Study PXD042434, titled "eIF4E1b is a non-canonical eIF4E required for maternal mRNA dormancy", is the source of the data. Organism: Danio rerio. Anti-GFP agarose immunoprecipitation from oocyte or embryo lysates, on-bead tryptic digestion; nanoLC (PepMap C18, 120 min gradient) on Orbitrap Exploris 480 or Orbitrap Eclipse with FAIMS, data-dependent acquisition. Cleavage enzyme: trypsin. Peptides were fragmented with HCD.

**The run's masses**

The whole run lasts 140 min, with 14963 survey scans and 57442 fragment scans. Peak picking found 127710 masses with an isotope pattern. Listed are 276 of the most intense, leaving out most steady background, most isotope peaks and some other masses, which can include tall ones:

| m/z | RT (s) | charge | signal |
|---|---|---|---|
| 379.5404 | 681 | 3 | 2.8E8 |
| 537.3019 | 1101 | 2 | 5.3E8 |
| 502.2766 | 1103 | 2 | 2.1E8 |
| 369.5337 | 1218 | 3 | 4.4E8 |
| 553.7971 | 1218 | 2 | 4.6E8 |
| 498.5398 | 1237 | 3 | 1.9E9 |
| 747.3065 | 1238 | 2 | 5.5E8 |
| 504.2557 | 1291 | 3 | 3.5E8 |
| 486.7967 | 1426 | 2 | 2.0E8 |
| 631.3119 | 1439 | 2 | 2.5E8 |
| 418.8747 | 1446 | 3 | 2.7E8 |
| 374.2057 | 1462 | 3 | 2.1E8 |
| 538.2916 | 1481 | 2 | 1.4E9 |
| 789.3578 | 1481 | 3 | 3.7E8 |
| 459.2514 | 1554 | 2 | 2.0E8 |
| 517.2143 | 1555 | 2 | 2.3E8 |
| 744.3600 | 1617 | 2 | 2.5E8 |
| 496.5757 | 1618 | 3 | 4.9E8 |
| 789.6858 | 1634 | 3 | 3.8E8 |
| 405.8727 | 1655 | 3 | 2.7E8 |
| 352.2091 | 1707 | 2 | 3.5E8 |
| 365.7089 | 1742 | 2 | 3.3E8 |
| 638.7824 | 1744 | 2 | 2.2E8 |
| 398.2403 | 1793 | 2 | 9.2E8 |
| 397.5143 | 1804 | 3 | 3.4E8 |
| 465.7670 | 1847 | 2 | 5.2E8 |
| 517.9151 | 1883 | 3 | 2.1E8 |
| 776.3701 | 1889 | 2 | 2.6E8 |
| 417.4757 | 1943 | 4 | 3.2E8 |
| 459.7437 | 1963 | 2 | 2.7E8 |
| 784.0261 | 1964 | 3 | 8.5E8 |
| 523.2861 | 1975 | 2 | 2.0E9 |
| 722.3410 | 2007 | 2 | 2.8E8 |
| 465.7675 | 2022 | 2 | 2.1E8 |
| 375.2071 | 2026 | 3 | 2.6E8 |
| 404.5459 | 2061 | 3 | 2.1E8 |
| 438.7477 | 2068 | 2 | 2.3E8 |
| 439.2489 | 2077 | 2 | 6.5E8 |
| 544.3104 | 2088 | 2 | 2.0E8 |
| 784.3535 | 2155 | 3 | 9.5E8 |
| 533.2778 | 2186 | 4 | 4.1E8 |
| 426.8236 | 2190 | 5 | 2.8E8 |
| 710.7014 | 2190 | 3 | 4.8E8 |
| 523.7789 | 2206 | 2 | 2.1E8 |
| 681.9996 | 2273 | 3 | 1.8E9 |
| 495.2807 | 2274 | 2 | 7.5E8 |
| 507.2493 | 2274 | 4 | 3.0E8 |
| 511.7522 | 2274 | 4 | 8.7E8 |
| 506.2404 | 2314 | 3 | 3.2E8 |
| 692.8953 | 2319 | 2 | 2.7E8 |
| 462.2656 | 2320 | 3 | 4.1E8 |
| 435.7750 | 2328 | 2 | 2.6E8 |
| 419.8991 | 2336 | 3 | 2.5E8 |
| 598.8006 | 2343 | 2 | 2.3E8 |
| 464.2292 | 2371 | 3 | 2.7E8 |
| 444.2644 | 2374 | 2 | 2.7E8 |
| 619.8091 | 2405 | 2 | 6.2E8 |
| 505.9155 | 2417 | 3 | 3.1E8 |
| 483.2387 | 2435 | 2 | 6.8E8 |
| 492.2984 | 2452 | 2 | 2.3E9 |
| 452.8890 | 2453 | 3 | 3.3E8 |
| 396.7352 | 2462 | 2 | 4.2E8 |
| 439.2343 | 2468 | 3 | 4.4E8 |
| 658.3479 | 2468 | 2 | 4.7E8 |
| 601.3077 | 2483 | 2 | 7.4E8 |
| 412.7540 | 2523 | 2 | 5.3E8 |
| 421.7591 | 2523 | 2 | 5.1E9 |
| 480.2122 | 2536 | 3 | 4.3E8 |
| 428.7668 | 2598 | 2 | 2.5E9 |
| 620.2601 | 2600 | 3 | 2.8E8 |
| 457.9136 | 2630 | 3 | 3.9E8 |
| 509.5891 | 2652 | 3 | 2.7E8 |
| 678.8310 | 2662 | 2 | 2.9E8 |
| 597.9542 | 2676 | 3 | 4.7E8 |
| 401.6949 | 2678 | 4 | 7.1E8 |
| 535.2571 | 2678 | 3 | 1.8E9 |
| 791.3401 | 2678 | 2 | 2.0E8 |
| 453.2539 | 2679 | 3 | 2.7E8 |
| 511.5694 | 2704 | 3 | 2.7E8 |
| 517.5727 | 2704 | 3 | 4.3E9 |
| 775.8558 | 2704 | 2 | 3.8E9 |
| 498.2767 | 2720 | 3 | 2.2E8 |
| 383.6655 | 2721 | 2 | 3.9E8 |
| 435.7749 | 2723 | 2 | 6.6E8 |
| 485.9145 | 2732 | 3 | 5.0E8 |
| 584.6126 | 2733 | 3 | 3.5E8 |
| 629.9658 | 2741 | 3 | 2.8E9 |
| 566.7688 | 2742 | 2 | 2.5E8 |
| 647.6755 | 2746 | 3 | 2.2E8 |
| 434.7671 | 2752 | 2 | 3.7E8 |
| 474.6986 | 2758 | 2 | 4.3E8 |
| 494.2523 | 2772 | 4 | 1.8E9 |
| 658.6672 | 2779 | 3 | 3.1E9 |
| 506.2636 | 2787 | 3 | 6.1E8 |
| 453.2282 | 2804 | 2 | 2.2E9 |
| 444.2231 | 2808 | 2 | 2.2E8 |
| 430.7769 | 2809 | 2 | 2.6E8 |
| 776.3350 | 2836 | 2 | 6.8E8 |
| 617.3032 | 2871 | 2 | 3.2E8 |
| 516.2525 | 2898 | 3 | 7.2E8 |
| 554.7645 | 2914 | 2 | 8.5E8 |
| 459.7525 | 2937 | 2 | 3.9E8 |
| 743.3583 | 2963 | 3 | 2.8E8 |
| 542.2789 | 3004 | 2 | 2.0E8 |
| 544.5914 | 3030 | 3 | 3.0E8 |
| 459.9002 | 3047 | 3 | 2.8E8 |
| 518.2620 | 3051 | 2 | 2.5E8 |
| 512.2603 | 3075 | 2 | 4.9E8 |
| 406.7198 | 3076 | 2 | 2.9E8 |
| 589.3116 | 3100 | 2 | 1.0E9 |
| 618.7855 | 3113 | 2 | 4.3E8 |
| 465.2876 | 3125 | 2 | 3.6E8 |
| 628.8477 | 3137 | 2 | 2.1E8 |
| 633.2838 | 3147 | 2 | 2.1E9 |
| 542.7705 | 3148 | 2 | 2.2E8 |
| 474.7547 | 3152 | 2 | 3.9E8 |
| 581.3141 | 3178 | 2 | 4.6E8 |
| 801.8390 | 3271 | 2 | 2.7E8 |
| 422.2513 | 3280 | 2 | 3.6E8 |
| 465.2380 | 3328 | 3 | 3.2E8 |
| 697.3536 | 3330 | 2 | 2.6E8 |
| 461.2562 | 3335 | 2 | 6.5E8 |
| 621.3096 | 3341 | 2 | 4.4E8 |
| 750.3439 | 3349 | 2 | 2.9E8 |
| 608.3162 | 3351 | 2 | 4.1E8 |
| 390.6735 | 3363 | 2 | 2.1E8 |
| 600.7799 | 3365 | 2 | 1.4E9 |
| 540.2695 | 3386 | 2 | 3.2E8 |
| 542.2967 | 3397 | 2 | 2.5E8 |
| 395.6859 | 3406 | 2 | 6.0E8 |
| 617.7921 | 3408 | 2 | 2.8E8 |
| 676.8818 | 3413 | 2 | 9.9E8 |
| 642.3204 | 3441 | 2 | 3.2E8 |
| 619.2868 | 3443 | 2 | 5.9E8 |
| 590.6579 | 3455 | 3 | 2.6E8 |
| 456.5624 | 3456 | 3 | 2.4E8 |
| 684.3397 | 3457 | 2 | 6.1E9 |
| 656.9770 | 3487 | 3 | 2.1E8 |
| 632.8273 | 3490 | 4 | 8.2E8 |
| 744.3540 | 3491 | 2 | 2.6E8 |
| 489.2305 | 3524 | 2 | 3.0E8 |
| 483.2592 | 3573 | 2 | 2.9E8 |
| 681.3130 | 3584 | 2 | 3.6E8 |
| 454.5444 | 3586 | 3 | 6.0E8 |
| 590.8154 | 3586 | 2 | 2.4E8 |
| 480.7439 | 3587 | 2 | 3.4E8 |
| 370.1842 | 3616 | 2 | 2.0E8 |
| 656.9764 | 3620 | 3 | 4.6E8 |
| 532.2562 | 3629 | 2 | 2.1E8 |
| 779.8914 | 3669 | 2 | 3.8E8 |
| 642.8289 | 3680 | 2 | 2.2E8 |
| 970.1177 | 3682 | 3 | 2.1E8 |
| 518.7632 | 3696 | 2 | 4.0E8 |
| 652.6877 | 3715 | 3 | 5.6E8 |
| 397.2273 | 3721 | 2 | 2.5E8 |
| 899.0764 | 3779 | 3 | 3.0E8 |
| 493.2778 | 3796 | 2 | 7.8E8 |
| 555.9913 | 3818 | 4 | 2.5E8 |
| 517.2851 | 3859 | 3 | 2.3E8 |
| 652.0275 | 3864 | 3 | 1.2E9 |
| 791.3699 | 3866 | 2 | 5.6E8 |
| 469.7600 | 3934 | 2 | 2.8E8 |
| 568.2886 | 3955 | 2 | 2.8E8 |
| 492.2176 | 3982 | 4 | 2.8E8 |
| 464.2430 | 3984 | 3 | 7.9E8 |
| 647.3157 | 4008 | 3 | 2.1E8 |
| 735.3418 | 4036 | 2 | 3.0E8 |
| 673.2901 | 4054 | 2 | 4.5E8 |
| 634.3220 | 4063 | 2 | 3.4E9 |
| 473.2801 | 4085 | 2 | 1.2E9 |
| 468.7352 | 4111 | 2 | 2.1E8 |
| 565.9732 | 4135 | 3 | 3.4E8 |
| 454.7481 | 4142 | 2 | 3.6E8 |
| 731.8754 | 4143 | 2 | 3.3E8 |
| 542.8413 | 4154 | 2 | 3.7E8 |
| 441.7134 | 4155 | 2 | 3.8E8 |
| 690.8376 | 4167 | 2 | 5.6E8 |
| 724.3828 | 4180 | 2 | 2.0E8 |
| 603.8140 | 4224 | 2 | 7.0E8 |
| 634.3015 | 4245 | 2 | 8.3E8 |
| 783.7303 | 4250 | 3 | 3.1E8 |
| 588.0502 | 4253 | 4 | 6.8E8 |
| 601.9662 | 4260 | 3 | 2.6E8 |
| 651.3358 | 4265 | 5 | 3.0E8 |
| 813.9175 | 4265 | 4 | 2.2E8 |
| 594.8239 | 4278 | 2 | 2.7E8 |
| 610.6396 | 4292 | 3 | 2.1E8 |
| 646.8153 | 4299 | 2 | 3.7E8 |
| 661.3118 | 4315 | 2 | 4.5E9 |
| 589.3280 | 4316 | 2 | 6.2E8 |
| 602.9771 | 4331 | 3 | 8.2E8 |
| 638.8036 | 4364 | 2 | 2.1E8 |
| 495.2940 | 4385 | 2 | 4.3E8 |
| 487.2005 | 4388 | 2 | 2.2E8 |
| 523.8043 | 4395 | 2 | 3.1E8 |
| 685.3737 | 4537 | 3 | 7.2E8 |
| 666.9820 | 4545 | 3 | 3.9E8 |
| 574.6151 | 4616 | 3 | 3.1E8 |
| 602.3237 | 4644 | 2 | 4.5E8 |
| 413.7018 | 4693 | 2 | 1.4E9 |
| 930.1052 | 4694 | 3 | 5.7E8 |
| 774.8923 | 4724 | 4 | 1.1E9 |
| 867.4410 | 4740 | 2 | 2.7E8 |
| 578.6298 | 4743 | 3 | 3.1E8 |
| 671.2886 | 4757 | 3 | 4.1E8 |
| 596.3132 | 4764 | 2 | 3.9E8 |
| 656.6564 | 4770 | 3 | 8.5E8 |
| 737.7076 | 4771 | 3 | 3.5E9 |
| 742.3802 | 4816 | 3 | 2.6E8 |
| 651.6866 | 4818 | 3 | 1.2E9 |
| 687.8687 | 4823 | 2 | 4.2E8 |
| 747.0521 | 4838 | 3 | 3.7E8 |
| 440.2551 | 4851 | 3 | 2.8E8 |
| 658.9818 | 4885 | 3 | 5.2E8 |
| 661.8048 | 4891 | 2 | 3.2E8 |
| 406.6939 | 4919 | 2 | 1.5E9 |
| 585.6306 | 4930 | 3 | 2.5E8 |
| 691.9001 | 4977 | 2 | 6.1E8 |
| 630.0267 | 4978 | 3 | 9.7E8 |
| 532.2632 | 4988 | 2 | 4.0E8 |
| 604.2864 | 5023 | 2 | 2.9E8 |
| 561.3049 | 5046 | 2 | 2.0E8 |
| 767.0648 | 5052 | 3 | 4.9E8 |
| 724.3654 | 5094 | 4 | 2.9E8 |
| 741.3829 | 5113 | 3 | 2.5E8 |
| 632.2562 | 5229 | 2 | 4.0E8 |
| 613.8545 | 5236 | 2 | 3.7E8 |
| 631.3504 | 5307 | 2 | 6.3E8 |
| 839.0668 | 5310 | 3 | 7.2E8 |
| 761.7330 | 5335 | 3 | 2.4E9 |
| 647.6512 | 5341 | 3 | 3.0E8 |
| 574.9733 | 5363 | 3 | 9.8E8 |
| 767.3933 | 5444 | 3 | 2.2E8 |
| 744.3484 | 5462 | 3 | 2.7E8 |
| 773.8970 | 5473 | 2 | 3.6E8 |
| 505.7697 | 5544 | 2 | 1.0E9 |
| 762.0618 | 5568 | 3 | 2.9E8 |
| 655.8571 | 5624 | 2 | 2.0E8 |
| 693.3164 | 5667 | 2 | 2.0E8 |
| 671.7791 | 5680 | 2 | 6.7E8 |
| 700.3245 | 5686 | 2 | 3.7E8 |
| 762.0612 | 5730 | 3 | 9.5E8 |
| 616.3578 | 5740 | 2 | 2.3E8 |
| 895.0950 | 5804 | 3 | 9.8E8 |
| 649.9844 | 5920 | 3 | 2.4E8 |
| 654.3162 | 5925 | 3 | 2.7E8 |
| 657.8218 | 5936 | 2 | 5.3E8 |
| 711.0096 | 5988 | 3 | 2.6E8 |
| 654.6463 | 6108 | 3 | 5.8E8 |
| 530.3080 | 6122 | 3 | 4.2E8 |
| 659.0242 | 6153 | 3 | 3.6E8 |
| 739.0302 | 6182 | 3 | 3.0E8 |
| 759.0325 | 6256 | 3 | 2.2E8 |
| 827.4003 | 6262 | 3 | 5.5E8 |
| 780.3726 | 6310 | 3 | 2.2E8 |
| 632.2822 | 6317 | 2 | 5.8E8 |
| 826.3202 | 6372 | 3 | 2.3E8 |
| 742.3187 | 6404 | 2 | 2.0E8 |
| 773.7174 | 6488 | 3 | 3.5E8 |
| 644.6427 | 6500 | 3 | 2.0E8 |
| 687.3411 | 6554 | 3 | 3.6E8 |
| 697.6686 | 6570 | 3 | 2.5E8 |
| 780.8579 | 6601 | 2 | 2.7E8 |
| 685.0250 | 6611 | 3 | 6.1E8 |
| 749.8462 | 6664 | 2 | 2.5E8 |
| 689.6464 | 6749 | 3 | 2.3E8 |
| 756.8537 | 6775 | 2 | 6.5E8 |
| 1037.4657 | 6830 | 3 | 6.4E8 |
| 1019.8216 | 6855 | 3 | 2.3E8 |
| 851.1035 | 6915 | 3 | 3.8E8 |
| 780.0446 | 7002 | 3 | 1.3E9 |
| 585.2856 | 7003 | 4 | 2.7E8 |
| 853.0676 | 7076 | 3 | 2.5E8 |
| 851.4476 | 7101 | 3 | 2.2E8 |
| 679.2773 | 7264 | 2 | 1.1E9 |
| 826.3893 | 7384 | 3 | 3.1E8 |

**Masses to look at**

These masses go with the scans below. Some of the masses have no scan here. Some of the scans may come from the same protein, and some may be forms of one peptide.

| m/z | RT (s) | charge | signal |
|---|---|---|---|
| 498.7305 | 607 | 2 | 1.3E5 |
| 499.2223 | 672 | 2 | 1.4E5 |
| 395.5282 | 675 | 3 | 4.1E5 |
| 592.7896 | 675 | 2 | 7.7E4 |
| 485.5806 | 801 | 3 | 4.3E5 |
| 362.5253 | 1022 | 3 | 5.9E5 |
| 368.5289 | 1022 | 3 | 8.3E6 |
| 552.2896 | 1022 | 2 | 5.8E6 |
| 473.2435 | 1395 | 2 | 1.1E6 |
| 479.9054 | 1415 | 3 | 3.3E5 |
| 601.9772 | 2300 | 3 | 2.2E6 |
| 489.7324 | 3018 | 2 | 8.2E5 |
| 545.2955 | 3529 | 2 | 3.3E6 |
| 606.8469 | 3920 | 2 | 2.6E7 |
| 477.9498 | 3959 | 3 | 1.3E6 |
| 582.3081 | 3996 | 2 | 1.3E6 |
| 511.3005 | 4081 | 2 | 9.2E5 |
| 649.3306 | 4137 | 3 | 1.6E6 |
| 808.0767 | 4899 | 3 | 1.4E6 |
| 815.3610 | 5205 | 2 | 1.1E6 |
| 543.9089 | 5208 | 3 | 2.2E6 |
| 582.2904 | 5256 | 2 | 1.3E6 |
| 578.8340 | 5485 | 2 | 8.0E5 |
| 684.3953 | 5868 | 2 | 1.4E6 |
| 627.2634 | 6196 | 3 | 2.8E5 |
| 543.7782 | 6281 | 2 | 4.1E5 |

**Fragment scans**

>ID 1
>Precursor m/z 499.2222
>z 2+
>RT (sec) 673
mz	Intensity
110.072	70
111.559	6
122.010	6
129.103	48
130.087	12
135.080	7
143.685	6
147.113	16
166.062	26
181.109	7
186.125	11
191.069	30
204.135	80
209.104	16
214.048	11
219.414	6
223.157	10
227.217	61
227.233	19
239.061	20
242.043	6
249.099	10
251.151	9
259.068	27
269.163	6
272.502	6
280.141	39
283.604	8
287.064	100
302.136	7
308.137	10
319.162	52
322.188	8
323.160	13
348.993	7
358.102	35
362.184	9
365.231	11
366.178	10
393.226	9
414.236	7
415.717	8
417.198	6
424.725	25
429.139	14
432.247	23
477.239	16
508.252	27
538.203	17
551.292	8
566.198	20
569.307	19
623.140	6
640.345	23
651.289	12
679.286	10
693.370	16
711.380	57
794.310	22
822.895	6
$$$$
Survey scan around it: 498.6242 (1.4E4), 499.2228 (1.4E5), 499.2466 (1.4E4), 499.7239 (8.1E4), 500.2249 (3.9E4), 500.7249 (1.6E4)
First choice: C[+45.9877]HAAHLN[+0.9840]GK
ID confidence: good
Source protein: Fgg protein (fgg, Q7ZVG7)
Identified fragments:
  287.064 b2
  204.135 y2
  110.072 H immonium
  711.380 y7
  319.162 y3
  129.103 y1-H2O
  280.141 int(HAA)
  358.102 b3
  259.068 a2
  424.725 y8++
  432.247 y4
  640.345 y6
  794.310 b7
  566.198 b5
  569.307 y5
  538.203 a5
  147.113 y1
  209.104 int(HA)
  429.139 b4
  651.289 a6
  130.087 y1-NH3
  186.125 y2-H2O
  366.178 int(HLN[+0.9840])
  223.157 int(HL-CO)
  679.286 b6
  251.151 int(HL)
  393.226 int(AAHL)
  322.188 int(AHL)
  283.604 b5++
  302.136 y3-NH3
  181.109 int(HA-CO)
  414.236 y4-H2O
  417.198 int(HAAH)
  122.010 a1

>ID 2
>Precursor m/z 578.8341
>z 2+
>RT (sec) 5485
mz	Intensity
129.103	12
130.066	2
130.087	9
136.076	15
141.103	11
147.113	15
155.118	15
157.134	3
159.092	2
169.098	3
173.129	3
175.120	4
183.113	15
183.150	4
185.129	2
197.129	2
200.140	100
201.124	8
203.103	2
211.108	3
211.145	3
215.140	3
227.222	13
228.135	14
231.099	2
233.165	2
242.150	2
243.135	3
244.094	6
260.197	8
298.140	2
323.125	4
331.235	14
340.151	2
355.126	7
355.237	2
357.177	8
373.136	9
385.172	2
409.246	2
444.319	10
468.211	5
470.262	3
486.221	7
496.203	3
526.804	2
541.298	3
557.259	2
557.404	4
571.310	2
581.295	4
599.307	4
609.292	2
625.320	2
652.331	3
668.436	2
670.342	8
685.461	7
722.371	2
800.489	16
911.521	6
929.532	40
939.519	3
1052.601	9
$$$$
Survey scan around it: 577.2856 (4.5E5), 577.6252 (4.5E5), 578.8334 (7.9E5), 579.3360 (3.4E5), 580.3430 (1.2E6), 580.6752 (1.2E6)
First choice: NIEDQLLALK
ID confidence: firm
Source protein: Valine--tRNA ligase, mitochondrial isoform X1 (vars2, A0AC58HX27)
Identified fragments:
  200.140 a2
  929.532 y8
  800.489 y7
  147.113 y1
  331.235 y3
  228.135 b2
  129.103 y1-H2O
  444.319 y4
  373.136 int(EDQ)
  130.087 y1-NH3
  260.197 y2
  357.177 b3
  486.221 int(IEDQ)
  355.126 int(EDQ-H2O)
  685.461 y6
  911.521 y8-H2O
  244.094 int(DQ)
  557.404 y5
  470.262 int(DQLL)
  157.134 int(LA-CO)
  215.140 int(IE-CO)
  211.108 b2-NH3
  243.135 int(IE)
  668.436 y6-NH3
  185.129 int(LA)
  340.151 b3-NH3
  242.150 int(QL)
  355.237 int(QLL)

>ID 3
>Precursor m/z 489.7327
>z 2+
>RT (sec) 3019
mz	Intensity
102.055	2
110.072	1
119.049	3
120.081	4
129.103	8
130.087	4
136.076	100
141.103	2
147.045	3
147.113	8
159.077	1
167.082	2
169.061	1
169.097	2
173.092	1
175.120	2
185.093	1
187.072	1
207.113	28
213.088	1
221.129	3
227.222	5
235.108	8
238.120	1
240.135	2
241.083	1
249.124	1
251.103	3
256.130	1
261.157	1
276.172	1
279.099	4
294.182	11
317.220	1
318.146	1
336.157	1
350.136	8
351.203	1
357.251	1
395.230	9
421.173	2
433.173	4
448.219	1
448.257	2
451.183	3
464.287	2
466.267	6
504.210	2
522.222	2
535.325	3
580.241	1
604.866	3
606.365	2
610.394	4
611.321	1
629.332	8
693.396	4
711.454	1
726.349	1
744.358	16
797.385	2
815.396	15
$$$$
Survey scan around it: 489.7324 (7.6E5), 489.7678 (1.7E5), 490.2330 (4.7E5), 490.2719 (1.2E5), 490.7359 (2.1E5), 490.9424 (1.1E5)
First choice: YADYATFK
ID confidence: firm
Source protein: Fgg protein (fgg, Q7ZVG7)
Identified fragments:
  136.076 Y immonium
  207.113 a2
  744.358 y6
  815.396 y7
  294.182 y2
  395.230 y3
  129.103 y1-H2O
  350.136 b3
  147.113 y1
  235.108 b2
  629.332 y5
  466.267 y4
  279.099 int(DY)
  120.081 F immonium
  130.087 y1-NH3
  221.129 int(TF-CO)
  251.103 int(DY-CO)
  451.183 int(DYAT)
  448.257 y4-H2O
  797.385 y7-H2O
  421.173 int(ADYA)
  276.172 y2-H2O
  726.349 y6-H2O
  249.124 int(TF)
  187.072 int(AD)
  318.146 int(YAT-H2O)
  159.077 int(AD-CO)
  173.092 int(AT)
  336.157 int(YAT)
  611.321 y5-H2O

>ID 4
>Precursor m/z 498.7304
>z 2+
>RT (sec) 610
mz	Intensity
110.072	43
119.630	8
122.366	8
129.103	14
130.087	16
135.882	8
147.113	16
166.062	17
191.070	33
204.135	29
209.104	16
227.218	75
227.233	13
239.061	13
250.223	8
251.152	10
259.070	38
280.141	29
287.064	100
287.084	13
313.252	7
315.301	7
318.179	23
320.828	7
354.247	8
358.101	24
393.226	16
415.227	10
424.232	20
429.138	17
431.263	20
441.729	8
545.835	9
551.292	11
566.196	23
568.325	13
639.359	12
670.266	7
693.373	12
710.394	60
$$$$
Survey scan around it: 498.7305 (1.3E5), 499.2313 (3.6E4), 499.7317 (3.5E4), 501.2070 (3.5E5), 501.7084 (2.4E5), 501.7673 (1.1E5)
Relative to scan 1, this peptide measures about 0.98 Da lighter. Shared peaks include scan 1's b2, b3, b4, b5, y1 and y2. Shifted by that mass: scan 1's y3 to 318.179, y4 to 431.263, y5 to 568.325, y6 to 639.359, y7 to 710.394.
First choice: C[+45.9877]HAAHLNGK
ID confidence: good
Source protein: Fgg protein (fgg, Q7ZVG7)
Identified fragments:
  287.064 b2
  710.394 y7
  110.072 H immonium
  259.070 a2
  204.135 y2
  280.141 int(HAA)
  358.101 b3
  566.196 b5
  318.179 y3
  424.232 y8++
  431.263 y4
  429.138 b4
  209.104 int(HA)
  393.226 int(AAHL)
  130.087 y1-NH3
  147.113 y1
  129.103 y1-H2O
  568.325 y5
  639.359 y6
  693.373 y7-NH3
  551.292 y5-NH3
  251.152 int(HL)

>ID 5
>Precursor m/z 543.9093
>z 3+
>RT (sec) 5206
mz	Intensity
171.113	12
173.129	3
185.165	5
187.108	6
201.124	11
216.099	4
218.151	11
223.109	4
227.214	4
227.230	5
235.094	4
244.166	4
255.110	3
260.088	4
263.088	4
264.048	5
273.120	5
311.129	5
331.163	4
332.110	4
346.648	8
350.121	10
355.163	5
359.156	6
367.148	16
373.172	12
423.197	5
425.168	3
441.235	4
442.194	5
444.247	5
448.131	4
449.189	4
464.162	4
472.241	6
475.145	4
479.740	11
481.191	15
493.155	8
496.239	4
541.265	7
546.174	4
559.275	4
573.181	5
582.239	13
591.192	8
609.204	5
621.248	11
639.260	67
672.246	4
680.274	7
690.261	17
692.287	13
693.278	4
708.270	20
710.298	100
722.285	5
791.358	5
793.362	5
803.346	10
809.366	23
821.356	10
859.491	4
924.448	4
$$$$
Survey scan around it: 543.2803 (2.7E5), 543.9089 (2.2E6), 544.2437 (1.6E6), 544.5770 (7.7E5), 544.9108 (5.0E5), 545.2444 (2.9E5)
First choice: LGSDVSC[+45.9877]LVAGTNC[+45.9877]AK
ID confidence: good
Source protein: Electron transfer flavoprotein subunit alpha (etfa, Q7ZUS9)
Identified fragments:
  710.298 y7
  639.260 y6
  809.366 y8
  708.270 b7
  690.261 b7-H2O
  367.148 y3
  481.191 y4
  582.239 y5
  692.287 y7-H2O
  171.113 b2
  373.172 b4
  201.124 y2-NH3
  218.151 y2
  621.248 y6-H2O
  821.356 b8
  803.346 b8-H2O
  350.121 y3-NH3
  346.648 y7-H2O++
  680.274 a7
  541.265 b6-H2O
  472.241 b5
  187.108 int(VS)
  359.156 int(GSDV)
  273.120 int(GTN)
  355.163 b4-H2O
  444.247 a5
  311.129 y6-H2O++
  264.048 int(NC[+45.9877])
  791.358 y8-H2O
  793.362 a8
  693.278 y7-NH3
  464.162 y4-NH3
  216.099 int(TN)
  235.094 int(C[+45.9877]L-CO)
  449.189 int(VSC[+45.9877]L)
  260.088 int(GSD)
  559.275 b6
  263.088 int(C[+45.9877]L)
  255.110 int(GTN-H2O)

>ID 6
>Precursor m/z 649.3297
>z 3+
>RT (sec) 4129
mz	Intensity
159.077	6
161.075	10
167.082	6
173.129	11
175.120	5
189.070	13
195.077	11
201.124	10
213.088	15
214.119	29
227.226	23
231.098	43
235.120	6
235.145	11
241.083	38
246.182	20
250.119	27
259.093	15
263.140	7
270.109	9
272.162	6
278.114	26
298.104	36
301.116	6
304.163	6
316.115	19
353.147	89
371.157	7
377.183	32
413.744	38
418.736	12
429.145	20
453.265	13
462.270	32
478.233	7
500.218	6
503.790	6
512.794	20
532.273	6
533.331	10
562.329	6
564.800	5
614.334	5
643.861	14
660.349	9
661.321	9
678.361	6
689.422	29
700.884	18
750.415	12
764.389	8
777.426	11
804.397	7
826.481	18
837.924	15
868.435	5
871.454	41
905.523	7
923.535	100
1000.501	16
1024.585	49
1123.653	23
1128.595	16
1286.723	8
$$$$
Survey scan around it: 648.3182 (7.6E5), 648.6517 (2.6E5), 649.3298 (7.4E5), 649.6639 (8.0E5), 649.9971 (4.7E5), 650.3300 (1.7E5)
First choice: EEGMVNYVTPHGVSSIVK
ID confidence: firm
Source protein: Renalase (rnls, Q6DHI7)
Identified fragments:
  923.535 y9
  1024.585 y10
  231.098 a2
  413.744 y8++
  241.083 b2-H2O
  298.104 b3-H2O
  462.270 y9++
  377.183 int(VNY)
  689.422 y7
  214.119 int(VN)
  250.119 int(NY-CO)
  278.114 int(NY)
  1123.653 y11
  512.794 y10++
  246.182 y2
  429.145 b4-H2O
  316.115 b3
  826.481 y8
  700.884 y13++
  259.093 b2
  643.861 y12++
  453.265 y9-H2O++
  189.070 int(GM)
  750.415 y14++
  173.129 int(VT-CO)
  235.145 int(YV-CO)
  161.075 int(GM-CO)
  201.124 int(VT)
  533.331 y5
  1286.723 y12
  478.233 int(NYVT)
  263.140 int(YV)
  905.523 y9-H2O
  503.790 y10-H2O++
  562.329 y11++
  235.120 int(PH)

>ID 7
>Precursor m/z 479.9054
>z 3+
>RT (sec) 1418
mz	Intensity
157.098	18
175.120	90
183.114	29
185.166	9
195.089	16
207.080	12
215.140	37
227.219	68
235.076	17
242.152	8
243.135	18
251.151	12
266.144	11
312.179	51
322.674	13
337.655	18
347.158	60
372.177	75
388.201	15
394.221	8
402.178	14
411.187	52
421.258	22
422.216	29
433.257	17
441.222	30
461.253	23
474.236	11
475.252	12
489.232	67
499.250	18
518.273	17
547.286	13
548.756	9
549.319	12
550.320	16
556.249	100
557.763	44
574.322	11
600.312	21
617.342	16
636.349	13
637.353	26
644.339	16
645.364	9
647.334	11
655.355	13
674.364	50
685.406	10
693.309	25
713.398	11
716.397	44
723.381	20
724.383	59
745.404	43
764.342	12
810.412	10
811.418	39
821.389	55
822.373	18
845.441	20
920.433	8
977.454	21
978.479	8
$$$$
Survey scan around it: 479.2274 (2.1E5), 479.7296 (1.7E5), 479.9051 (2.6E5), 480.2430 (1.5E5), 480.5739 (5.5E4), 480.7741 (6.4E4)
First choice: [Gln->pyro-Glu]-QVIHGVGAHDEHR
ID confidence: firm
Source protein: alpha-1,2-Mannosidase (man1a2, B0V2X9)
Identified fragments:
  556.249 y4
  175.120 y1
  372.177 y10+++
  489.232 y9++
  347.158 y5++
  411.187 y7++
  312.179 y2
  674.364 b7
  557.763 y10++
  745.404 b8
  441.222 y3
  183.114 a2
  693.309 y5
  461.253 b4
  977.454 y9
  600.312 b6-NH3
  499.250 b10++
  157.098 int(GV)
  518.273 b5
  433.257 a4
  617.342 b6
  195.089 int(HG)
  402.178 y7-H2O++
  764.342 y6
  251.151 int(IH)
  548.756 y10-H2O++
  920.433 y8
Another precursor seems to contribute: M[Oxidation]SSSQFVR/2 at m/z 479.23, with b2 235.076, y3 421.258, y4 549.319, y5 636.349, y6 723.381, y7 810.412

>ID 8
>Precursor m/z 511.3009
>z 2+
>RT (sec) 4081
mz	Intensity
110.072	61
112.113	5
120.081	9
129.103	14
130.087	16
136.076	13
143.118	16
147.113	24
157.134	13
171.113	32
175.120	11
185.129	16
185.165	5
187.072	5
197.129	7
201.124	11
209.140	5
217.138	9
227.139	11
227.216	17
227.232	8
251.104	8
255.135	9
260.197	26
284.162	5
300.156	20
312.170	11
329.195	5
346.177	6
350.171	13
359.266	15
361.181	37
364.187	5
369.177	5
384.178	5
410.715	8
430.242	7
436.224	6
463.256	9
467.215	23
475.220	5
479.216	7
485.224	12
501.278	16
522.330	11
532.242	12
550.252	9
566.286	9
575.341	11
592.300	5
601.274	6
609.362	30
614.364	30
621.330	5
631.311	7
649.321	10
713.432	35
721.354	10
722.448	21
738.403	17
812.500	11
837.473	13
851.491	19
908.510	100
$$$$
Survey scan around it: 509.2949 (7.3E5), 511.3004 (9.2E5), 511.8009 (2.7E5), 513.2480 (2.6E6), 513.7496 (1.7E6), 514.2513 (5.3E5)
First choice: IGEISYVLK
ID confidence: fair
Runners-up: IAVYTDVLK (speculative)
Source protein: von Willebrand factor A domain-containing protein 8 (vwa8, B0R0T1), if the peptide is right
Identified fragments for the leading candidate:
  908.510 y8
  171.113 b2
  609.362 y5
  260.197 y2
  147.113 y1
  722.448 y6
  300.156 b3
  851.491 y7
  143.118 a2
  130.087 y1-NH3
  359.266 y3
  129.103 y1-H2O
  136.076 Y immonium
  350.171 int(SYV)
  522.330 y4
  463.256 int(ISYV)
  346.177 int(ISY-H2O)
  364.187 int(ISY)

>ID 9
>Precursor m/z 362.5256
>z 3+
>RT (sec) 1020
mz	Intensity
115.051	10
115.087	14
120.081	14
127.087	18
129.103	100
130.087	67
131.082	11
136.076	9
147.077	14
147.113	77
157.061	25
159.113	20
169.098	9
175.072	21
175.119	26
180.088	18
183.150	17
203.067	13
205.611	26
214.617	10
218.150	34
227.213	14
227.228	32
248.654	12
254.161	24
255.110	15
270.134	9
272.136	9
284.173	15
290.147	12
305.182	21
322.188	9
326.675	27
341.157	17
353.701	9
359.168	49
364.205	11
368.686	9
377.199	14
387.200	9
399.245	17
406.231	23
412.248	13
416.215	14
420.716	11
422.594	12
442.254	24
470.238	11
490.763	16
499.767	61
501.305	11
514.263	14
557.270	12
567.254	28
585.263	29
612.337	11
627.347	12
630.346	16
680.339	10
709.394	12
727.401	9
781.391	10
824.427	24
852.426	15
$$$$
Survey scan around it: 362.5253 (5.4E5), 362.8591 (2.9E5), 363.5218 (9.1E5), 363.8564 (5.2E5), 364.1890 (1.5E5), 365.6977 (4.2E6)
First choice: SDRPE[Dehydrated]LTSAK
ID confidence: fair
Runners-up: SDRPELT[Dehydrated]SAK (speculative)
Source protein: Electron transfer flavoprotein subunit alpha (etfa, Q7ZUS9), if the peptide is right
Identified fragments for the leading candidate:
  129.103 y1-H2O
  147.113 y1
  130.087 y1-NH3
  499.767 y9++
  359.168 b3
  218.150 y2
  567.254 b5
  254.161 int(RP)
  442.254 y8++
  406.231 y4
  305.182 y3
  175.072 a2
  180.088 b3++
  341.157 b3-H2O
  490.763 y9-H2O++
  630.346 y6
  203.067 b2
  709.394 y7-H2O
  501.305 y5-H2O
  612.337 y6-H2O
  364.205 y7++
  680.339 b6
  781.391 b7
  272.136 int(DR)
  727.401 y7

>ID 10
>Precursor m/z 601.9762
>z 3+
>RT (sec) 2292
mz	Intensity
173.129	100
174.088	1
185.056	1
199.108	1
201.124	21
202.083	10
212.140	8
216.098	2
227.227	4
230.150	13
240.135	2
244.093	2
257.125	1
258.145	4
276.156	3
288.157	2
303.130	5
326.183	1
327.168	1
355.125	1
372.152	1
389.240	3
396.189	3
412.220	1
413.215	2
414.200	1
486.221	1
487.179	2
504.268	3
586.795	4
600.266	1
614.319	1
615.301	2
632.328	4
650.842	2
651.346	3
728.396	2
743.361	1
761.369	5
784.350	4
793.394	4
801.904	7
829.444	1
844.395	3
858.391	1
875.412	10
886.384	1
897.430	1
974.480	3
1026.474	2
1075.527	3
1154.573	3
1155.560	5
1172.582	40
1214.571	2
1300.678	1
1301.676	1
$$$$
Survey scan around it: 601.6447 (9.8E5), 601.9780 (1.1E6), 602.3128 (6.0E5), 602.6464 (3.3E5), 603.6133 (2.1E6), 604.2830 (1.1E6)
First choice: SLSNTKPTVNEQDLEK isolated at M+1
ID confidence: firm
Source protein: Vacuolar protein sorting-associated protein 4B isoform X1 (vps4b, A0AC58GK36)
Identified fragments:
  173.129 a2
  1172.582 y10
  201.124 b2
  230.150 int(TK)
  875.412 y7
  202.083 int(SN)
  212.140 int(TK-H2O)
  801.904 y14++
  1155.560 y10-NH3
  303.130 int(SNT)
  761.369 y6
  632.328 y5
  258.145 y2-H2O
  586.795 y10++
  793.394 y14-NH3++
  276.156 y2
  974.480 y8
  389.240 y3
  504.268 y4
  1075.527 y9
  1154.573 b11-NH3
  651.346 y11++ isotope
  650.842 y11++
  216.098 int(NT)
  615.301 y5-NH3
  288.157 b3
  244.093 int(NE)
  487.179 int(NEQD)
  728.396 b7
  199.108 int(PT)
  743.361 y6-H2O
  858.391 y7-NH3
  614.319 b6-NH3
  829.444 b8
  1301.676 y11 isotope
  174.088 int(SN-CO)
  486.221 b5-NH3
  1300.678 y11
  412.220 int(PTVN)
  372.152 int(NEQ)

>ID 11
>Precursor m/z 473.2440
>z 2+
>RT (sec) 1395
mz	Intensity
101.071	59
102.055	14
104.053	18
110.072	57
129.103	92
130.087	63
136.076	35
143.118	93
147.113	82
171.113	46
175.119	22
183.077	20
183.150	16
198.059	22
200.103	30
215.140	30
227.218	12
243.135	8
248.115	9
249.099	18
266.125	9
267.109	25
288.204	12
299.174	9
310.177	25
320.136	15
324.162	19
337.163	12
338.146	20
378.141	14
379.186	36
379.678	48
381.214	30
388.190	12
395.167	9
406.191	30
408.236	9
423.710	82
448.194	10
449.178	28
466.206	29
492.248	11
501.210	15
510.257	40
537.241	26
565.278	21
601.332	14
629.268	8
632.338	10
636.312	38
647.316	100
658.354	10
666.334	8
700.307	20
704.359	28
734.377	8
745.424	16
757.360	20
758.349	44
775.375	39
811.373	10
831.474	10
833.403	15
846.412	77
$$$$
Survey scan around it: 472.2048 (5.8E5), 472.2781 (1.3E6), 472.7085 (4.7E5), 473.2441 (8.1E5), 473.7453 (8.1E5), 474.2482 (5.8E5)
First choice: VAQHEAYK
ID confidence: firm
Source protein: Electron transfer flavoprotein subunit alpha (etfa, Q7ZUS9)
Identified fragments:
  647.316 y5
  143.118 a2
  129.103 y1-H2O
  147.113 y1
  423.710 y7++
  846.412 y7
  130.087 y1-NH3
  101.071 Q immonium
  110.072 H immonium
  379.678 y6-NH3++
  171.113 b2
  758.349 y6-NH3
  510.257 y4
  775.375 y6
  636.312 b6
  379.186 y6-H2O++
  136.076 Y immonium
  381.214 y3
  200.103 int(AQ)
  466.206 int(AQHE)
  267.109 int(HE)
  310.177 y2
  565.278 b5
  338.146 int(HEA)
  757.360 y6-H2O
  324.162 y5++
  249.099 int(HE-H2O)
  320.136 int(HEA-H2O)
  501.210 int(HEAY)
  102.055 E immonium
  388.190 y6++
  337.163 int(AQH)
  492.248 y4-H2O
  299.174 b3
  395.167 int(QHE)
  266.125 int(QH)

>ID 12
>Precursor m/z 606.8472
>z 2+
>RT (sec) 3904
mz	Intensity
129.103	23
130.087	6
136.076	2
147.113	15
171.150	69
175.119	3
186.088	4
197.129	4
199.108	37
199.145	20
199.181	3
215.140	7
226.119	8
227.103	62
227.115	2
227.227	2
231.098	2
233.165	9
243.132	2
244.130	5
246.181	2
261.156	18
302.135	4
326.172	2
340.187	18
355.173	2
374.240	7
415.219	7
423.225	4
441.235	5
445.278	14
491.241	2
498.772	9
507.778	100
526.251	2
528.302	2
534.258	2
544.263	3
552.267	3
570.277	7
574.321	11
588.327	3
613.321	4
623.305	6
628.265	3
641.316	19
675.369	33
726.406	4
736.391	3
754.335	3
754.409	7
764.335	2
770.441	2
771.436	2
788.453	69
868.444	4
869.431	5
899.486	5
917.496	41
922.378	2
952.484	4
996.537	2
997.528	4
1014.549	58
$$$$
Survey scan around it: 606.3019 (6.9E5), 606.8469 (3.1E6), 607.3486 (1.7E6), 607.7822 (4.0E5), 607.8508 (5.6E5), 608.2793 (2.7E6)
First choice: VVPELTEALNK
ID confidence: firm
Source protein: Electron transfer flavoprotein subunit alpha (etfa, Q7ZUS9)
Identified fragments:
  507.778 y9++
  171.150 a2
  788.453 y7
  227.103 int(PE)
  1014.549 y9
  917.496 y8
  199.108 int(PE-CO)
  675.369 y6
  129.103 y1-H2O
  199.145 b2
  641.316 int(PELTEA)
  261.156 y2
  340.187 int(PEL)
  147.113 y1
  445.278 y4
  574.321 y5
  498.772 y9-H2O++
  570.277 int(PELTE)
  415.219 int(LTEA)
  215.140 int(LT)
  374.240 y3
  130.087 y1-NH3
  244.130 y2-NH3
  441.235 int(PELT)
  899.486 y8-H2O
  302.135 int(TEA)
  197.129 int(VP)
  997.528 y9-NH3
  326.172 int(VPE)
  996.537 y9-H2O
  770.441 y7-H2O
  243.132 int(EL)
  231.098 int(TE)

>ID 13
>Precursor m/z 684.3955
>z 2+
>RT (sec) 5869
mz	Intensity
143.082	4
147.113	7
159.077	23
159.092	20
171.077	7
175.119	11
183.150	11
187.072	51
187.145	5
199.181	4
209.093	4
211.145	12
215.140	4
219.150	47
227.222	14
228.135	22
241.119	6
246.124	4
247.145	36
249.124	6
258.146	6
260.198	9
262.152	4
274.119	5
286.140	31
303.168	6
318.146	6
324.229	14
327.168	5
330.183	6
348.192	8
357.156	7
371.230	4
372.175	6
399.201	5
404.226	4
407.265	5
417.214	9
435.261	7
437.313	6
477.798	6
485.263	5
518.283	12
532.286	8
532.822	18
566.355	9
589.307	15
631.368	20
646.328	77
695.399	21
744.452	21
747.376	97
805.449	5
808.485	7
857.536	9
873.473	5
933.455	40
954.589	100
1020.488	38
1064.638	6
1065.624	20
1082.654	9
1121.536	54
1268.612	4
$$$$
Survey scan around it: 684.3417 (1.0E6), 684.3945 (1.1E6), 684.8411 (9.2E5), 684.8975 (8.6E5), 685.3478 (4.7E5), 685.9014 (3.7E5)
First choice: DAVQPIILEELK
ID confidence: firm
Source protein: Renalase (rnls, Q6DHI7)
Identified fragments:
  954.589 y8
  187.072 b2
  286.140 b3
  159.077 a2
  744.452 y6
  695.399 int(PIILEE)
  631.368 y5
  1065.624 y9-NH3
  532.822 y9-H2O++
  324.229 int(PII)
  518.283 y4
  260.198 y2
  1082.654 y9
  566.355 int(PIILE)
  857.536 y7
  147.113 y1
  477.798 y8++
  372.175 int(LEE)
  258.146 a3
  1064.638 y9-H2O
  437.313 int(PIIL)
  485.263 int(ILEE)
  371.230 y3-H2O
Another precursor seems to contribute: VFTSWTGGGAAASR/2 at m/z 684.34, with y1 175.119, b2 247.145, y2 262.152, b3 348.192, y4 404.226, y6 532.286, y7 589.307, y8 646.328, y9 747.376, y10 933.455, y11 1020.488, y12 1121.536, y13 1268.612

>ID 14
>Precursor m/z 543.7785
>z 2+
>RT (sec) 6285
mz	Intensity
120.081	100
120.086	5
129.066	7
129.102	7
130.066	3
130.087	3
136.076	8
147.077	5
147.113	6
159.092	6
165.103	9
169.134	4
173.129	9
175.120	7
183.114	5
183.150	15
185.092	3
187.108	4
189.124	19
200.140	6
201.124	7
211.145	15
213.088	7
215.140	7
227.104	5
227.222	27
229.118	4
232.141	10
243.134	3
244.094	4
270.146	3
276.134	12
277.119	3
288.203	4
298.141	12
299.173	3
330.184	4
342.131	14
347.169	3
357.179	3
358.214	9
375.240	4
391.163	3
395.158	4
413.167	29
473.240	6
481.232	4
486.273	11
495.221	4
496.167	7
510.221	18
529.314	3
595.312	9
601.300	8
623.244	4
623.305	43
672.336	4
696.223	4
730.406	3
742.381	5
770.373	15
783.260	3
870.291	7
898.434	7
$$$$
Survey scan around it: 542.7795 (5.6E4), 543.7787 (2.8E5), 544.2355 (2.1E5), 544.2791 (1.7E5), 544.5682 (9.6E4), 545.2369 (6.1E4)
First choice: DPEAPIFQVA
ID confidence: firm
Source protein: Electron transfer flavoprotein subunit alpha (etfa, Q7ZUS9)
Identified fragments:
  120.081 F immonium
  623.305 b6
  413.167 b4
  189.124 y2
  510.221 b5
  770.373 b7
  183.150 int(PI-CO)
  211.145 int(PI)
  342.131 b3
  298.141 int(PEA)
  276.134 int(FQ)
  486.273 int(PIFQ)
  358.214 int(PIF)
  595.312 a6
  213.088 b2
  898.434 b8
  227.104 int(PE)
  742.381 a7
  395.158 b4-H2O
  185.092 a2
  299.173 y3-H2O

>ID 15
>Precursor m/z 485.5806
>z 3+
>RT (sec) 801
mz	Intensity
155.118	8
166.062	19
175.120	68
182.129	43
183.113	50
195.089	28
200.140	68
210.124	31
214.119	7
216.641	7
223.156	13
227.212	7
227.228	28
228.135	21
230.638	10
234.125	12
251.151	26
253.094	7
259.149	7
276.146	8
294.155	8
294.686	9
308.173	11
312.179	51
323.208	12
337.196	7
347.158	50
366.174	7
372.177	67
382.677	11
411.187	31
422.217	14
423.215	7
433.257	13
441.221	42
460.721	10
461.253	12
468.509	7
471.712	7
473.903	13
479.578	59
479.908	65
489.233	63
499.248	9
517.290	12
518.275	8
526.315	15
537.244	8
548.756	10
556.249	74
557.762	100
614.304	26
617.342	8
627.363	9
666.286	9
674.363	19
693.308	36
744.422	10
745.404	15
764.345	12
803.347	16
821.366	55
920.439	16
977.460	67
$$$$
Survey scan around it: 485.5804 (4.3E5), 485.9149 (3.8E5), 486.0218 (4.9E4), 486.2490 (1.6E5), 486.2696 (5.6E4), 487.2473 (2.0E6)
Against scan 7, the neutral mass is about 17.03 Da heavier. Shared peaks include scan 7's y5++, y6, y7++, y8, y9, y9++, y10++ and y10+++.
First choice: QVIHGVGAHDEHR
ID confidence: firm
Source protein: alpha-1,2-Mannosidase (man1a2, B0V2X9)
Identified fragments:
  557.762 y10++
  556.249 y4
  175.120 y1
  200.140 a2
  372.177 y10+++
  977.460 y9
  479.908 precursor-NH3+++
  489.233 y9++
  479.578 precursor-H2O+++
  821.366 y7
  312.179 y2
  347.158 y5++
  441.221 y3
  693.308 y5
  411.187 y7++
  210.124 b2-H2O
  195.089 int(HG)
  614.304 y11++
  251.151 int(IH)
  228.135 b2
  674.363 b7-NH3
  920.439 y8
  745.404 b8-NH3
  223.156 int(IH-CO)
  323.208 b3-H2O
  764.345 y6
  517.290 b5-H2O
  461.253 b4-NH3
  382.677 y6++
  308.173 int(IHG)
  548.756 y10-H2O++
  460.721 y8++
  230.638 b4-H2O++
  744.422 b8-H2O
  499.248 b10-NH3++
  518.275 b5-NH3
  617.342 b6-NH3
  294.155 int(HGV)
  214.119 int(GVG)
  423.215 y3-H2O
  253.094 int(HD)
  259.149 b5-H2O++
  337.196 b7-H2O++

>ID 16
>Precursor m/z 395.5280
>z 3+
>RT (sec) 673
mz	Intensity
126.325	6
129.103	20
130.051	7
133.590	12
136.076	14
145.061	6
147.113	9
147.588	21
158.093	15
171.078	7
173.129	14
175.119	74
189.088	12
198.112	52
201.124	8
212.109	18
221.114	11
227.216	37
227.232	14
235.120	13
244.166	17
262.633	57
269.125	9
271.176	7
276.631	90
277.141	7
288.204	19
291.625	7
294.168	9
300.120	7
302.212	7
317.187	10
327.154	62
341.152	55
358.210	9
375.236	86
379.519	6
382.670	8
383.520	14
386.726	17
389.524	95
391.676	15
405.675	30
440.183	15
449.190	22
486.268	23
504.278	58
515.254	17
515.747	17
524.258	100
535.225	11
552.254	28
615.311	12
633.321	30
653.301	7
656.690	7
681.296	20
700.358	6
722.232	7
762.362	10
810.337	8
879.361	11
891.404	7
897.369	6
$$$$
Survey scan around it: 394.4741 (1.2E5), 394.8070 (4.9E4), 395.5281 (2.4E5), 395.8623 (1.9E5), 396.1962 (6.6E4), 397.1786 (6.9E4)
First choice: HREEEESLR
ID confidence: firm
Source protein: alpha-1,2-Mannosidase (man1a2, B0V2X9)
Identified fragments:
  524.258 y8++
  389.524 precursor-H2O+++
  276.631 b4++
  375.236 y3
  175.119 y1
  504.278 y4
  341.152 b5++
  405.675 b6++
  633.321 y5
  552.254 b4
  486.268 y4-H2O
  449.190 b7++
  147.588 b2++
  681.296 b5
  288.204 y2
  212.109 b3++
  515.254 y8-H2O++
  515.747 y8-NH3++
  158.093 y1-NH3
  440.183 b7-H2O++
  173.129 int(SL-CO)
  615.311 y5-H2O
  535.225 b4-NH3
  879.361 b7-H2O
  762.362 y6
  358.210 y3-NH3
  294.168 b2
  810.337 b6
  201.124 int(SL)
  653.301 a5
  271.176 y2-NH3
  891.404 y7
  277.141 b2-NH3
  897.369 b7

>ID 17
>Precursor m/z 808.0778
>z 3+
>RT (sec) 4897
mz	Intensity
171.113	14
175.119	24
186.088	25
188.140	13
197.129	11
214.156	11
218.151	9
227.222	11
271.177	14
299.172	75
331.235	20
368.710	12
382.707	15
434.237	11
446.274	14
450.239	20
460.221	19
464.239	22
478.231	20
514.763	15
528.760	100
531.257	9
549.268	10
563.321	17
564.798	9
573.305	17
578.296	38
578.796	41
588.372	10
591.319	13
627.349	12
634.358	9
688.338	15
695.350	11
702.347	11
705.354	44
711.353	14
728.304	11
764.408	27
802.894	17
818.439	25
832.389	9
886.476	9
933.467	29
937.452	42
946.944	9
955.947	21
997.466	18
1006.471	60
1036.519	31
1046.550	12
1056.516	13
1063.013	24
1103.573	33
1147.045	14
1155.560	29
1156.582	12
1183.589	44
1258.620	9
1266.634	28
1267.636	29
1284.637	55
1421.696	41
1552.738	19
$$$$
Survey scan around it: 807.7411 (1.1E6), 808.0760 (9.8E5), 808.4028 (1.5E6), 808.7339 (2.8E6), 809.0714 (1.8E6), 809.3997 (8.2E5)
First choice: unidentified
Seems to contain ions of: IGQITTEQMHTFVQNNFTSAR/3 at m/z 808.40, with b2 171.113, y1 175.119, b3 299.172, y4 434.237, y6 695.350, y8 937.452, y9 1036.519, y10 1183.589, y11 1284.637, y12 1421.696, y13 1552.738

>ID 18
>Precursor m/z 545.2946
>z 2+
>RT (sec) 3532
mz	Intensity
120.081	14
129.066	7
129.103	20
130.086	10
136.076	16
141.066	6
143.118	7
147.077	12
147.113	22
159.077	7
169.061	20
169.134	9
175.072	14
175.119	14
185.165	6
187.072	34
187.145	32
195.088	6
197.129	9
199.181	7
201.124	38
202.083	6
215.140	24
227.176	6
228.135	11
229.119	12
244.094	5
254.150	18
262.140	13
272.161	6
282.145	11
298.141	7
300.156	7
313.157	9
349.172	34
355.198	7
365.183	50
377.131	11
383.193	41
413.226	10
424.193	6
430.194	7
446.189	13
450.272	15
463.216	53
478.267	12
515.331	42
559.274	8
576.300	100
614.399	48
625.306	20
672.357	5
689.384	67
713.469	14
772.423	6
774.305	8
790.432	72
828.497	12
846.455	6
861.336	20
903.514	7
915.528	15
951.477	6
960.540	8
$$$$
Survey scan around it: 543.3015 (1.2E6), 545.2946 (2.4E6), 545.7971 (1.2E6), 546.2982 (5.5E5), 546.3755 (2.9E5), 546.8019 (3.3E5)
First choice: EGLTLLNSDK
ID confidence: firm
Source protein: Receptor expression-enhancing protein (zgc:101744, B0S784)
Identified fragments:
  576.300 y5
  790.432 y7
  689.384 y6
  463.216 y4
  383.193 b4-H2O
  349.172 y3
  187.072 b2
  187.145 int(LT-CO)
  215.140 int(LT)
  147.113 y1
  129.103 y1-H2O
  169.061 b2-H2O
  262.140 y2
  446.189 y4-NH3
  228.135 int(LN)
  282.145 b3-H2O
  130.086 y1-NH3
  197.129 int(LT-H2O)
  960.540 y9
  559.274 y5-NH3
  159.077 a2
  199.181 int(LL-CO)
  300.156 b3
  430.194 int(LNSD)
  903.514 y8
  272.161 a3
  202.083 int(NS)
  772.423 y7-H2O
  227.176 int(LL)
  672.357 y6-NH3

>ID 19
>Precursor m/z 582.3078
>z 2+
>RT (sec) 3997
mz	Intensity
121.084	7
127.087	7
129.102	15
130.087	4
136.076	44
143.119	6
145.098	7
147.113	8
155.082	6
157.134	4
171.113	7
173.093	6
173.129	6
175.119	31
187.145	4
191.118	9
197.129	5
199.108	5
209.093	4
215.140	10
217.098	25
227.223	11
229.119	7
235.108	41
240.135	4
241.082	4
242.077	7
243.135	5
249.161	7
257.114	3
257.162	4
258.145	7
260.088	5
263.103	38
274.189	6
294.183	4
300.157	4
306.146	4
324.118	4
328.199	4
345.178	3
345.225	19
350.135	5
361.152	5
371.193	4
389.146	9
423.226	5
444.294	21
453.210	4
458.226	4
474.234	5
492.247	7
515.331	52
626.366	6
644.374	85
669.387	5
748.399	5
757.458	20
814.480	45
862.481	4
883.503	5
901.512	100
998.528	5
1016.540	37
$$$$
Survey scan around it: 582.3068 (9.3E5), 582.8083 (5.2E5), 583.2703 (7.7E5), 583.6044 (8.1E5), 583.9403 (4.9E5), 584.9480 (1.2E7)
First choice: FDSGLEAVAVR
ID confidence: firm
Source protein: alpha-1,2-Mannosidase (man1a2, B0V2X9)
Identified fragments:
  901.512 y9
  644.374 y6
  515.331 y5
  814.480 y8
  235.108 a2
  263.103 b2
  1016.540 y10
  175.119 y1
  444.294 y4
  757.458 y7
  345.225 y3
  215.140 int(LE-CO)
  389.146 b4-H2O
  242.077 int(DSG-H2O)
  171.113 int(GL)
  258.145 int(SGL)
  626.366 y6-H2O
  143.119 int(GL-CO)
  274.189 y2
  350.135 b3
  243.135 int(LE)
  998.528 y10-H2O
  883.503 y9-H2O
  260.088 int(DSG)
  371.193 int(GLEA)
  300.157 int(GLE)
  240.135 int(SGL-H2O)
  328.199 y3-NH3
  257.162 y2-NH3

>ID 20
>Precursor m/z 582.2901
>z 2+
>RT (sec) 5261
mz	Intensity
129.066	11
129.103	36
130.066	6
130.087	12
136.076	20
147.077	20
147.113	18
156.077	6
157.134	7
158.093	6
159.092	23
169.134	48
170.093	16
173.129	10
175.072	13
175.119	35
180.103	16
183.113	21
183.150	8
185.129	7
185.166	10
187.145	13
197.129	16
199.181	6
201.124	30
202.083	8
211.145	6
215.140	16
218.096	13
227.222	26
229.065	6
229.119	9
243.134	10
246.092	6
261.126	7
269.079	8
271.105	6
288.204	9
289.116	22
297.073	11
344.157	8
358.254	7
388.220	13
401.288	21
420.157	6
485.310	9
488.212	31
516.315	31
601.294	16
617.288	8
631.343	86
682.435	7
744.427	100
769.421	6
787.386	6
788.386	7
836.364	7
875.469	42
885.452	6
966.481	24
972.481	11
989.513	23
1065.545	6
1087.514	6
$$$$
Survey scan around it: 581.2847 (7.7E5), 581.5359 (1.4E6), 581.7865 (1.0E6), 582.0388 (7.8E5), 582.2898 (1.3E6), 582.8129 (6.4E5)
First choice: SSNMLDDILR
ID confidence: firm
Source protein: Fgg protein (fgg, Q7ZVG7)
Identified fragments:
  744.427 y6
  631.343 y5
  875.469 y7
  175.119 y1
  516.315 y4
  201.124 int(LD-CO)
  989.513 y8
  289.116 b3
  401.288 y3
  147.077 a2
  175.072 b2
  218.096 int(NM-CO)
  972.481 y8-NH3
  288.204 y2
  229.119 int(LD)
  202.083 int(SN)
  420.157 b4
  246.092 int(NM)
  158.093 y1-NH3
  271.105 b3-H2O

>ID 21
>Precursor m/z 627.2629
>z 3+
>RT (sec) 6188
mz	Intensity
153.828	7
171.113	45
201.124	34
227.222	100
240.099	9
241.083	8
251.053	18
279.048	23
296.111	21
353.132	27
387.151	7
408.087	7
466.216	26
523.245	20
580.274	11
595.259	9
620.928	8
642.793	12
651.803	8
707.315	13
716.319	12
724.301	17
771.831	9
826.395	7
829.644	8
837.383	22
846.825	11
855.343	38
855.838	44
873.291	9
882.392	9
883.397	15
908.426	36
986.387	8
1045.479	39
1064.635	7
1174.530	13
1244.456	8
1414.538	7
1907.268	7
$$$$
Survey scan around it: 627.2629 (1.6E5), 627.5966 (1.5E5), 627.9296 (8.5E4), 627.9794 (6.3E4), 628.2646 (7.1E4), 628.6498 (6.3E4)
First choice: GIC[+45.9877]EEQEHALEELGC[+45.9877]K
ID confidence: good
Source protein: RUN and FYVE domain-containing protein 2 isoform 1 (rufy2, A9JRF1)
Identified fragments:
  171.113 b2
  855.838 y14++ isotope
  1045.479 y9
  855.343 y14++
  908.426 y8
  353.132 y3
  466.216 y4
  279.048 int(C[+45.9877]E)
  837.383 y7
  296.111 y2
  523.245 y9++
  251.053 int(C[+45.9877]E-CO)
  724.301 y6
  707.315 y12-H2O++
  1174.530 y10
  716.319 y12++
  642.793 y11-H2O++
  846.825 y14-NH3++
  771.831 y13-H2O++
  595.259 y5
  651.803 y11++
  408.087 int(C[+45.9877]EE)
  387.151 int(EEQ)

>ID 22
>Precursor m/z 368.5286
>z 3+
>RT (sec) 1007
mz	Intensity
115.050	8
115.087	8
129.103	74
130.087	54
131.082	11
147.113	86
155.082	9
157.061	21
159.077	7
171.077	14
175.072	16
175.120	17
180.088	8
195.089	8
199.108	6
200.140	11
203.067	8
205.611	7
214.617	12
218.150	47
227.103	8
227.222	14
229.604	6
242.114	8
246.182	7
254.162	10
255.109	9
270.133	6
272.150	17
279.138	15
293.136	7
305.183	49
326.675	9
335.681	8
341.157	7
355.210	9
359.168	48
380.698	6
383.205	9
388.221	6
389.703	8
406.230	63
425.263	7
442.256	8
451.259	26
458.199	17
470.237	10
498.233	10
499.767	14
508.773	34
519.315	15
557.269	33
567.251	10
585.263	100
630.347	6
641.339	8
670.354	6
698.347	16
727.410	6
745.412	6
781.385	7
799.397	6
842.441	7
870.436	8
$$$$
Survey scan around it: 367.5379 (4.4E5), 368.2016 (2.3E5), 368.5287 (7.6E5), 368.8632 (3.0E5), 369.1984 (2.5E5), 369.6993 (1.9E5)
First choice: SDRPELTSAK
ID confidence: firm
Source protein: Electron transfer flavoprotein subunit alpha (etfa, Q7ZUS9)
Identified fragments:
  585.263 b5
  147.113 y1
  129.103 y1-H2O
  406.230 y4
  130.087 y1-NH3
  305.183 y3
  359.168 b3
  218.150 y2
  508.773 y9++
  557.269 a5
  451.259 y8++
  175.072 a2
  698.347 b6
  519.315 y5
  499.767 y9-H2O++
  200.140 y2-H2O
  131.082 int(SA-CO)
  567.251 b5-H2O
  498.233 int(DRPE)
  254.162 int(RP)
  383.205 int(RPE)
  180.088 b3++
  203.067 b2
  227.103 int(PE)
  442.256 y8-H2O++
  781.385 b7-H2O
  341.157 b3-H2O
  293.136 b5++
  159.077 int(SA)
  799.397 b7
  630.347 y6-H2O
  670.354 a6
  745.412 y7
  388.221 y4-H2O
  199.108 int(PE-CO)

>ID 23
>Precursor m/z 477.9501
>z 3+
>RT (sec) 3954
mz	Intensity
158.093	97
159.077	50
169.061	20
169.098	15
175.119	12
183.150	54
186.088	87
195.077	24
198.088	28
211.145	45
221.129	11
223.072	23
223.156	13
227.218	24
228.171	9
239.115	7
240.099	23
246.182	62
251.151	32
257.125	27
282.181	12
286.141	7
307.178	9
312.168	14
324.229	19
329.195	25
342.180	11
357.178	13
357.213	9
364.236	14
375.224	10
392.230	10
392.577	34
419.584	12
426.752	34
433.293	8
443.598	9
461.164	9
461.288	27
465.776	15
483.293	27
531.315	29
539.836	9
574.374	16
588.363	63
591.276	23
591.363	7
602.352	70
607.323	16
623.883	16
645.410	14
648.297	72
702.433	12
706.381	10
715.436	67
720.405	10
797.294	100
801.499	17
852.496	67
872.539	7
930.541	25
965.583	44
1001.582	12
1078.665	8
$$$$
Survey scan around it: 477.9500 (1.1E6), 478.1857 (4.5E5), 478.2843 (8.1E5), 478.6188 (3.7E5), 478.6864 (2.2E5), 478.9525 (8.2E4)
First choice: NAAPILHLAGVEVK
ID confidence: firm
Source protein: Acylglycerol kinase, mitochondrial (agk, Q7ZW00)
Identified fragments:
  158.093 a2
  186.088 b2
  602.352 y6
  852.496 y8
  715.436 y7
  588.363 y11++
  246.182 y2
  183.150 int(PI-CO)
  211.145 int(PI)
  965.583 y9
  392.577 y11+++
  426.752 y8++
  251.151 int(LH)
  531.315 y5
  257.125 b3
  483.293 y9++
  461.288 int(PILH)
  240.099 b3-NH3
  169.061 b2-NH3
  324.229 int(PIL)
  574.374 int(PILHL)
  623.883 y12++
  169.098 int(AP)
  645.410 int(PILHLA)
  364.236 int(ILH)
  223.156 int(LH-CO)
  357.178 int(AGVE)
  282.181 int(API)
  375.224 y3
  357.213 y3-H2O
  539.836 y10++
  228.171 y2-H2O
  1078.665 y10
  286.141 int(GVE)
  239.115 b3-H2O

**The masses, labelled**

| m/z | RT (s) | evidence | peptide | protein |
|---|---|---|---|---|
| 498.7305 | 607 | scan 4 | C[+45.9877]HAAHLNGK | fgg |
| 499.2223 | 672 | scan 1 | C[+45.9877]HAAHLN[+0.9840]GK | fgg |
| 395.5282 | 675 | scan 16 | HREEEESLR | man1a2 |
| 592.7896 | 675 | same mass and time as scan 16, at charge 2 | HREEEESLR | man1a2 |
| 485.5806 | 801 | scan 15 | QVIHGVGAHDEHR | man1a2 |
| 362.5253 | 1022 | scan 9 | SDRPE[Dehydrated]LTSAK (uncertain) | etfa, if the peptide is right |
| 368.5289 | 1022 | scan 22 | SDRPELTSAK | etfa |
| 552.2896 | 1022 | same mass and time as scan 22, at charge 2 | SDRPELTSAK | etfa |
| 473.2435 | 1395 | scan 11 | VAQHEAYK | etfa |
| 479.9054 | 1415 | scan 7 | [Gln->pyro-Glu]-QVIHGVGAHDEHR | man1a2 |
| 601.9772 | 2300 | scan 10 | SLSNTKPTVNEQDLEK isolated at M+1 | vps4b |
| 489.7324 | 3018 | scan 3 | YADYATFK | fgg |
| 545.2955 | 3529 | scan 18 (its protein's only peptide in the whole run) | EGLTLLNSDK | Receptor expression-enhancing protein (B0S784) (rests on one peptide) |
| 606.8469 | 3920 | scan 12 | VVPELTEALNK | etfa |
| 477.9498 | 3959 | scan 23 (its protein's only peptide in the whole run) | NAAPILHLAGVEVK | agk (rests on one peptide) |
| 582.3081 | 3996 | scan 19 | FDSGLEAVAVR | man1a2 |
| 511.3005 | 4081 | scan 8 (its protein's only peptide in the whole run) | IGEISYVLK (uncertain) | vwa8, if the peptide is right (rests on one peptide) |
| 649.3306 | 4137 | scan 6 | EEGMVNYVTPHGVSSIVK | rnls |
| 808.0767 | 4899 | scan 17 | not assigned | - |
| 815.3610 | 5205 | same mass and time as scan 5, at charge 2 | LGSDVSC[+45.9877]LVAGTNC[+45.9877]AK | etfa |
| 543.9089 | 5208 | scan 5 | LGSDVSC[+45.9877]LVAGTNC[+45.9877]AK | etfa |
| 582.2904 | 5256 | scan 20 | SSNMLDDILR | fgg |
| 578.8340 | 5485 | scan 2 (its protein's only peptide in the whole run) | NIEDQLLALK | vars2 (rests on one peptide) |
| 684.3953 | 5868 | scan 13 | DAVQPIILEELK | rnls |
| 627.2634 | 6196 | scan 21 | GIC[+45.9877]EEQEHALEELGC[+45.9877]K | rufy2 |
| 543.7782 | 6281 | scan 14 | DPEAPIFQVA | etfa |

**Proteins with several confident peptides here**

- Scans 1, 3, 4 and 20: 3 peptides of Fgg protein (fgg, Q7ZVG7). These scans cover residues 106-115, 279-286 and 359-367 of its 431 residues.
- Scans 5, 11, 12, 14 and 22: 5 peptides of Electron transfer flavoprotein subunit alpha (etfa, Q7ZUS9). These scans cover residues 48-63, 79-86, 208-217, 303-312 and 323-333 of its 333 residues. Scan 9 may belong here too.
- Scans 6 and 13: 2 peptides of Renalase (rnls, Q6DHI7). These scans cover residues 100-117 and 262-273 of its 344 residues.
- Scans 7, 15, 16 and 19: 3 peptides of alpha-1,2-Mannosidase (man1a2, B0V2X9). These scans cover residues 90-111 and 516-526 of its 645 residues.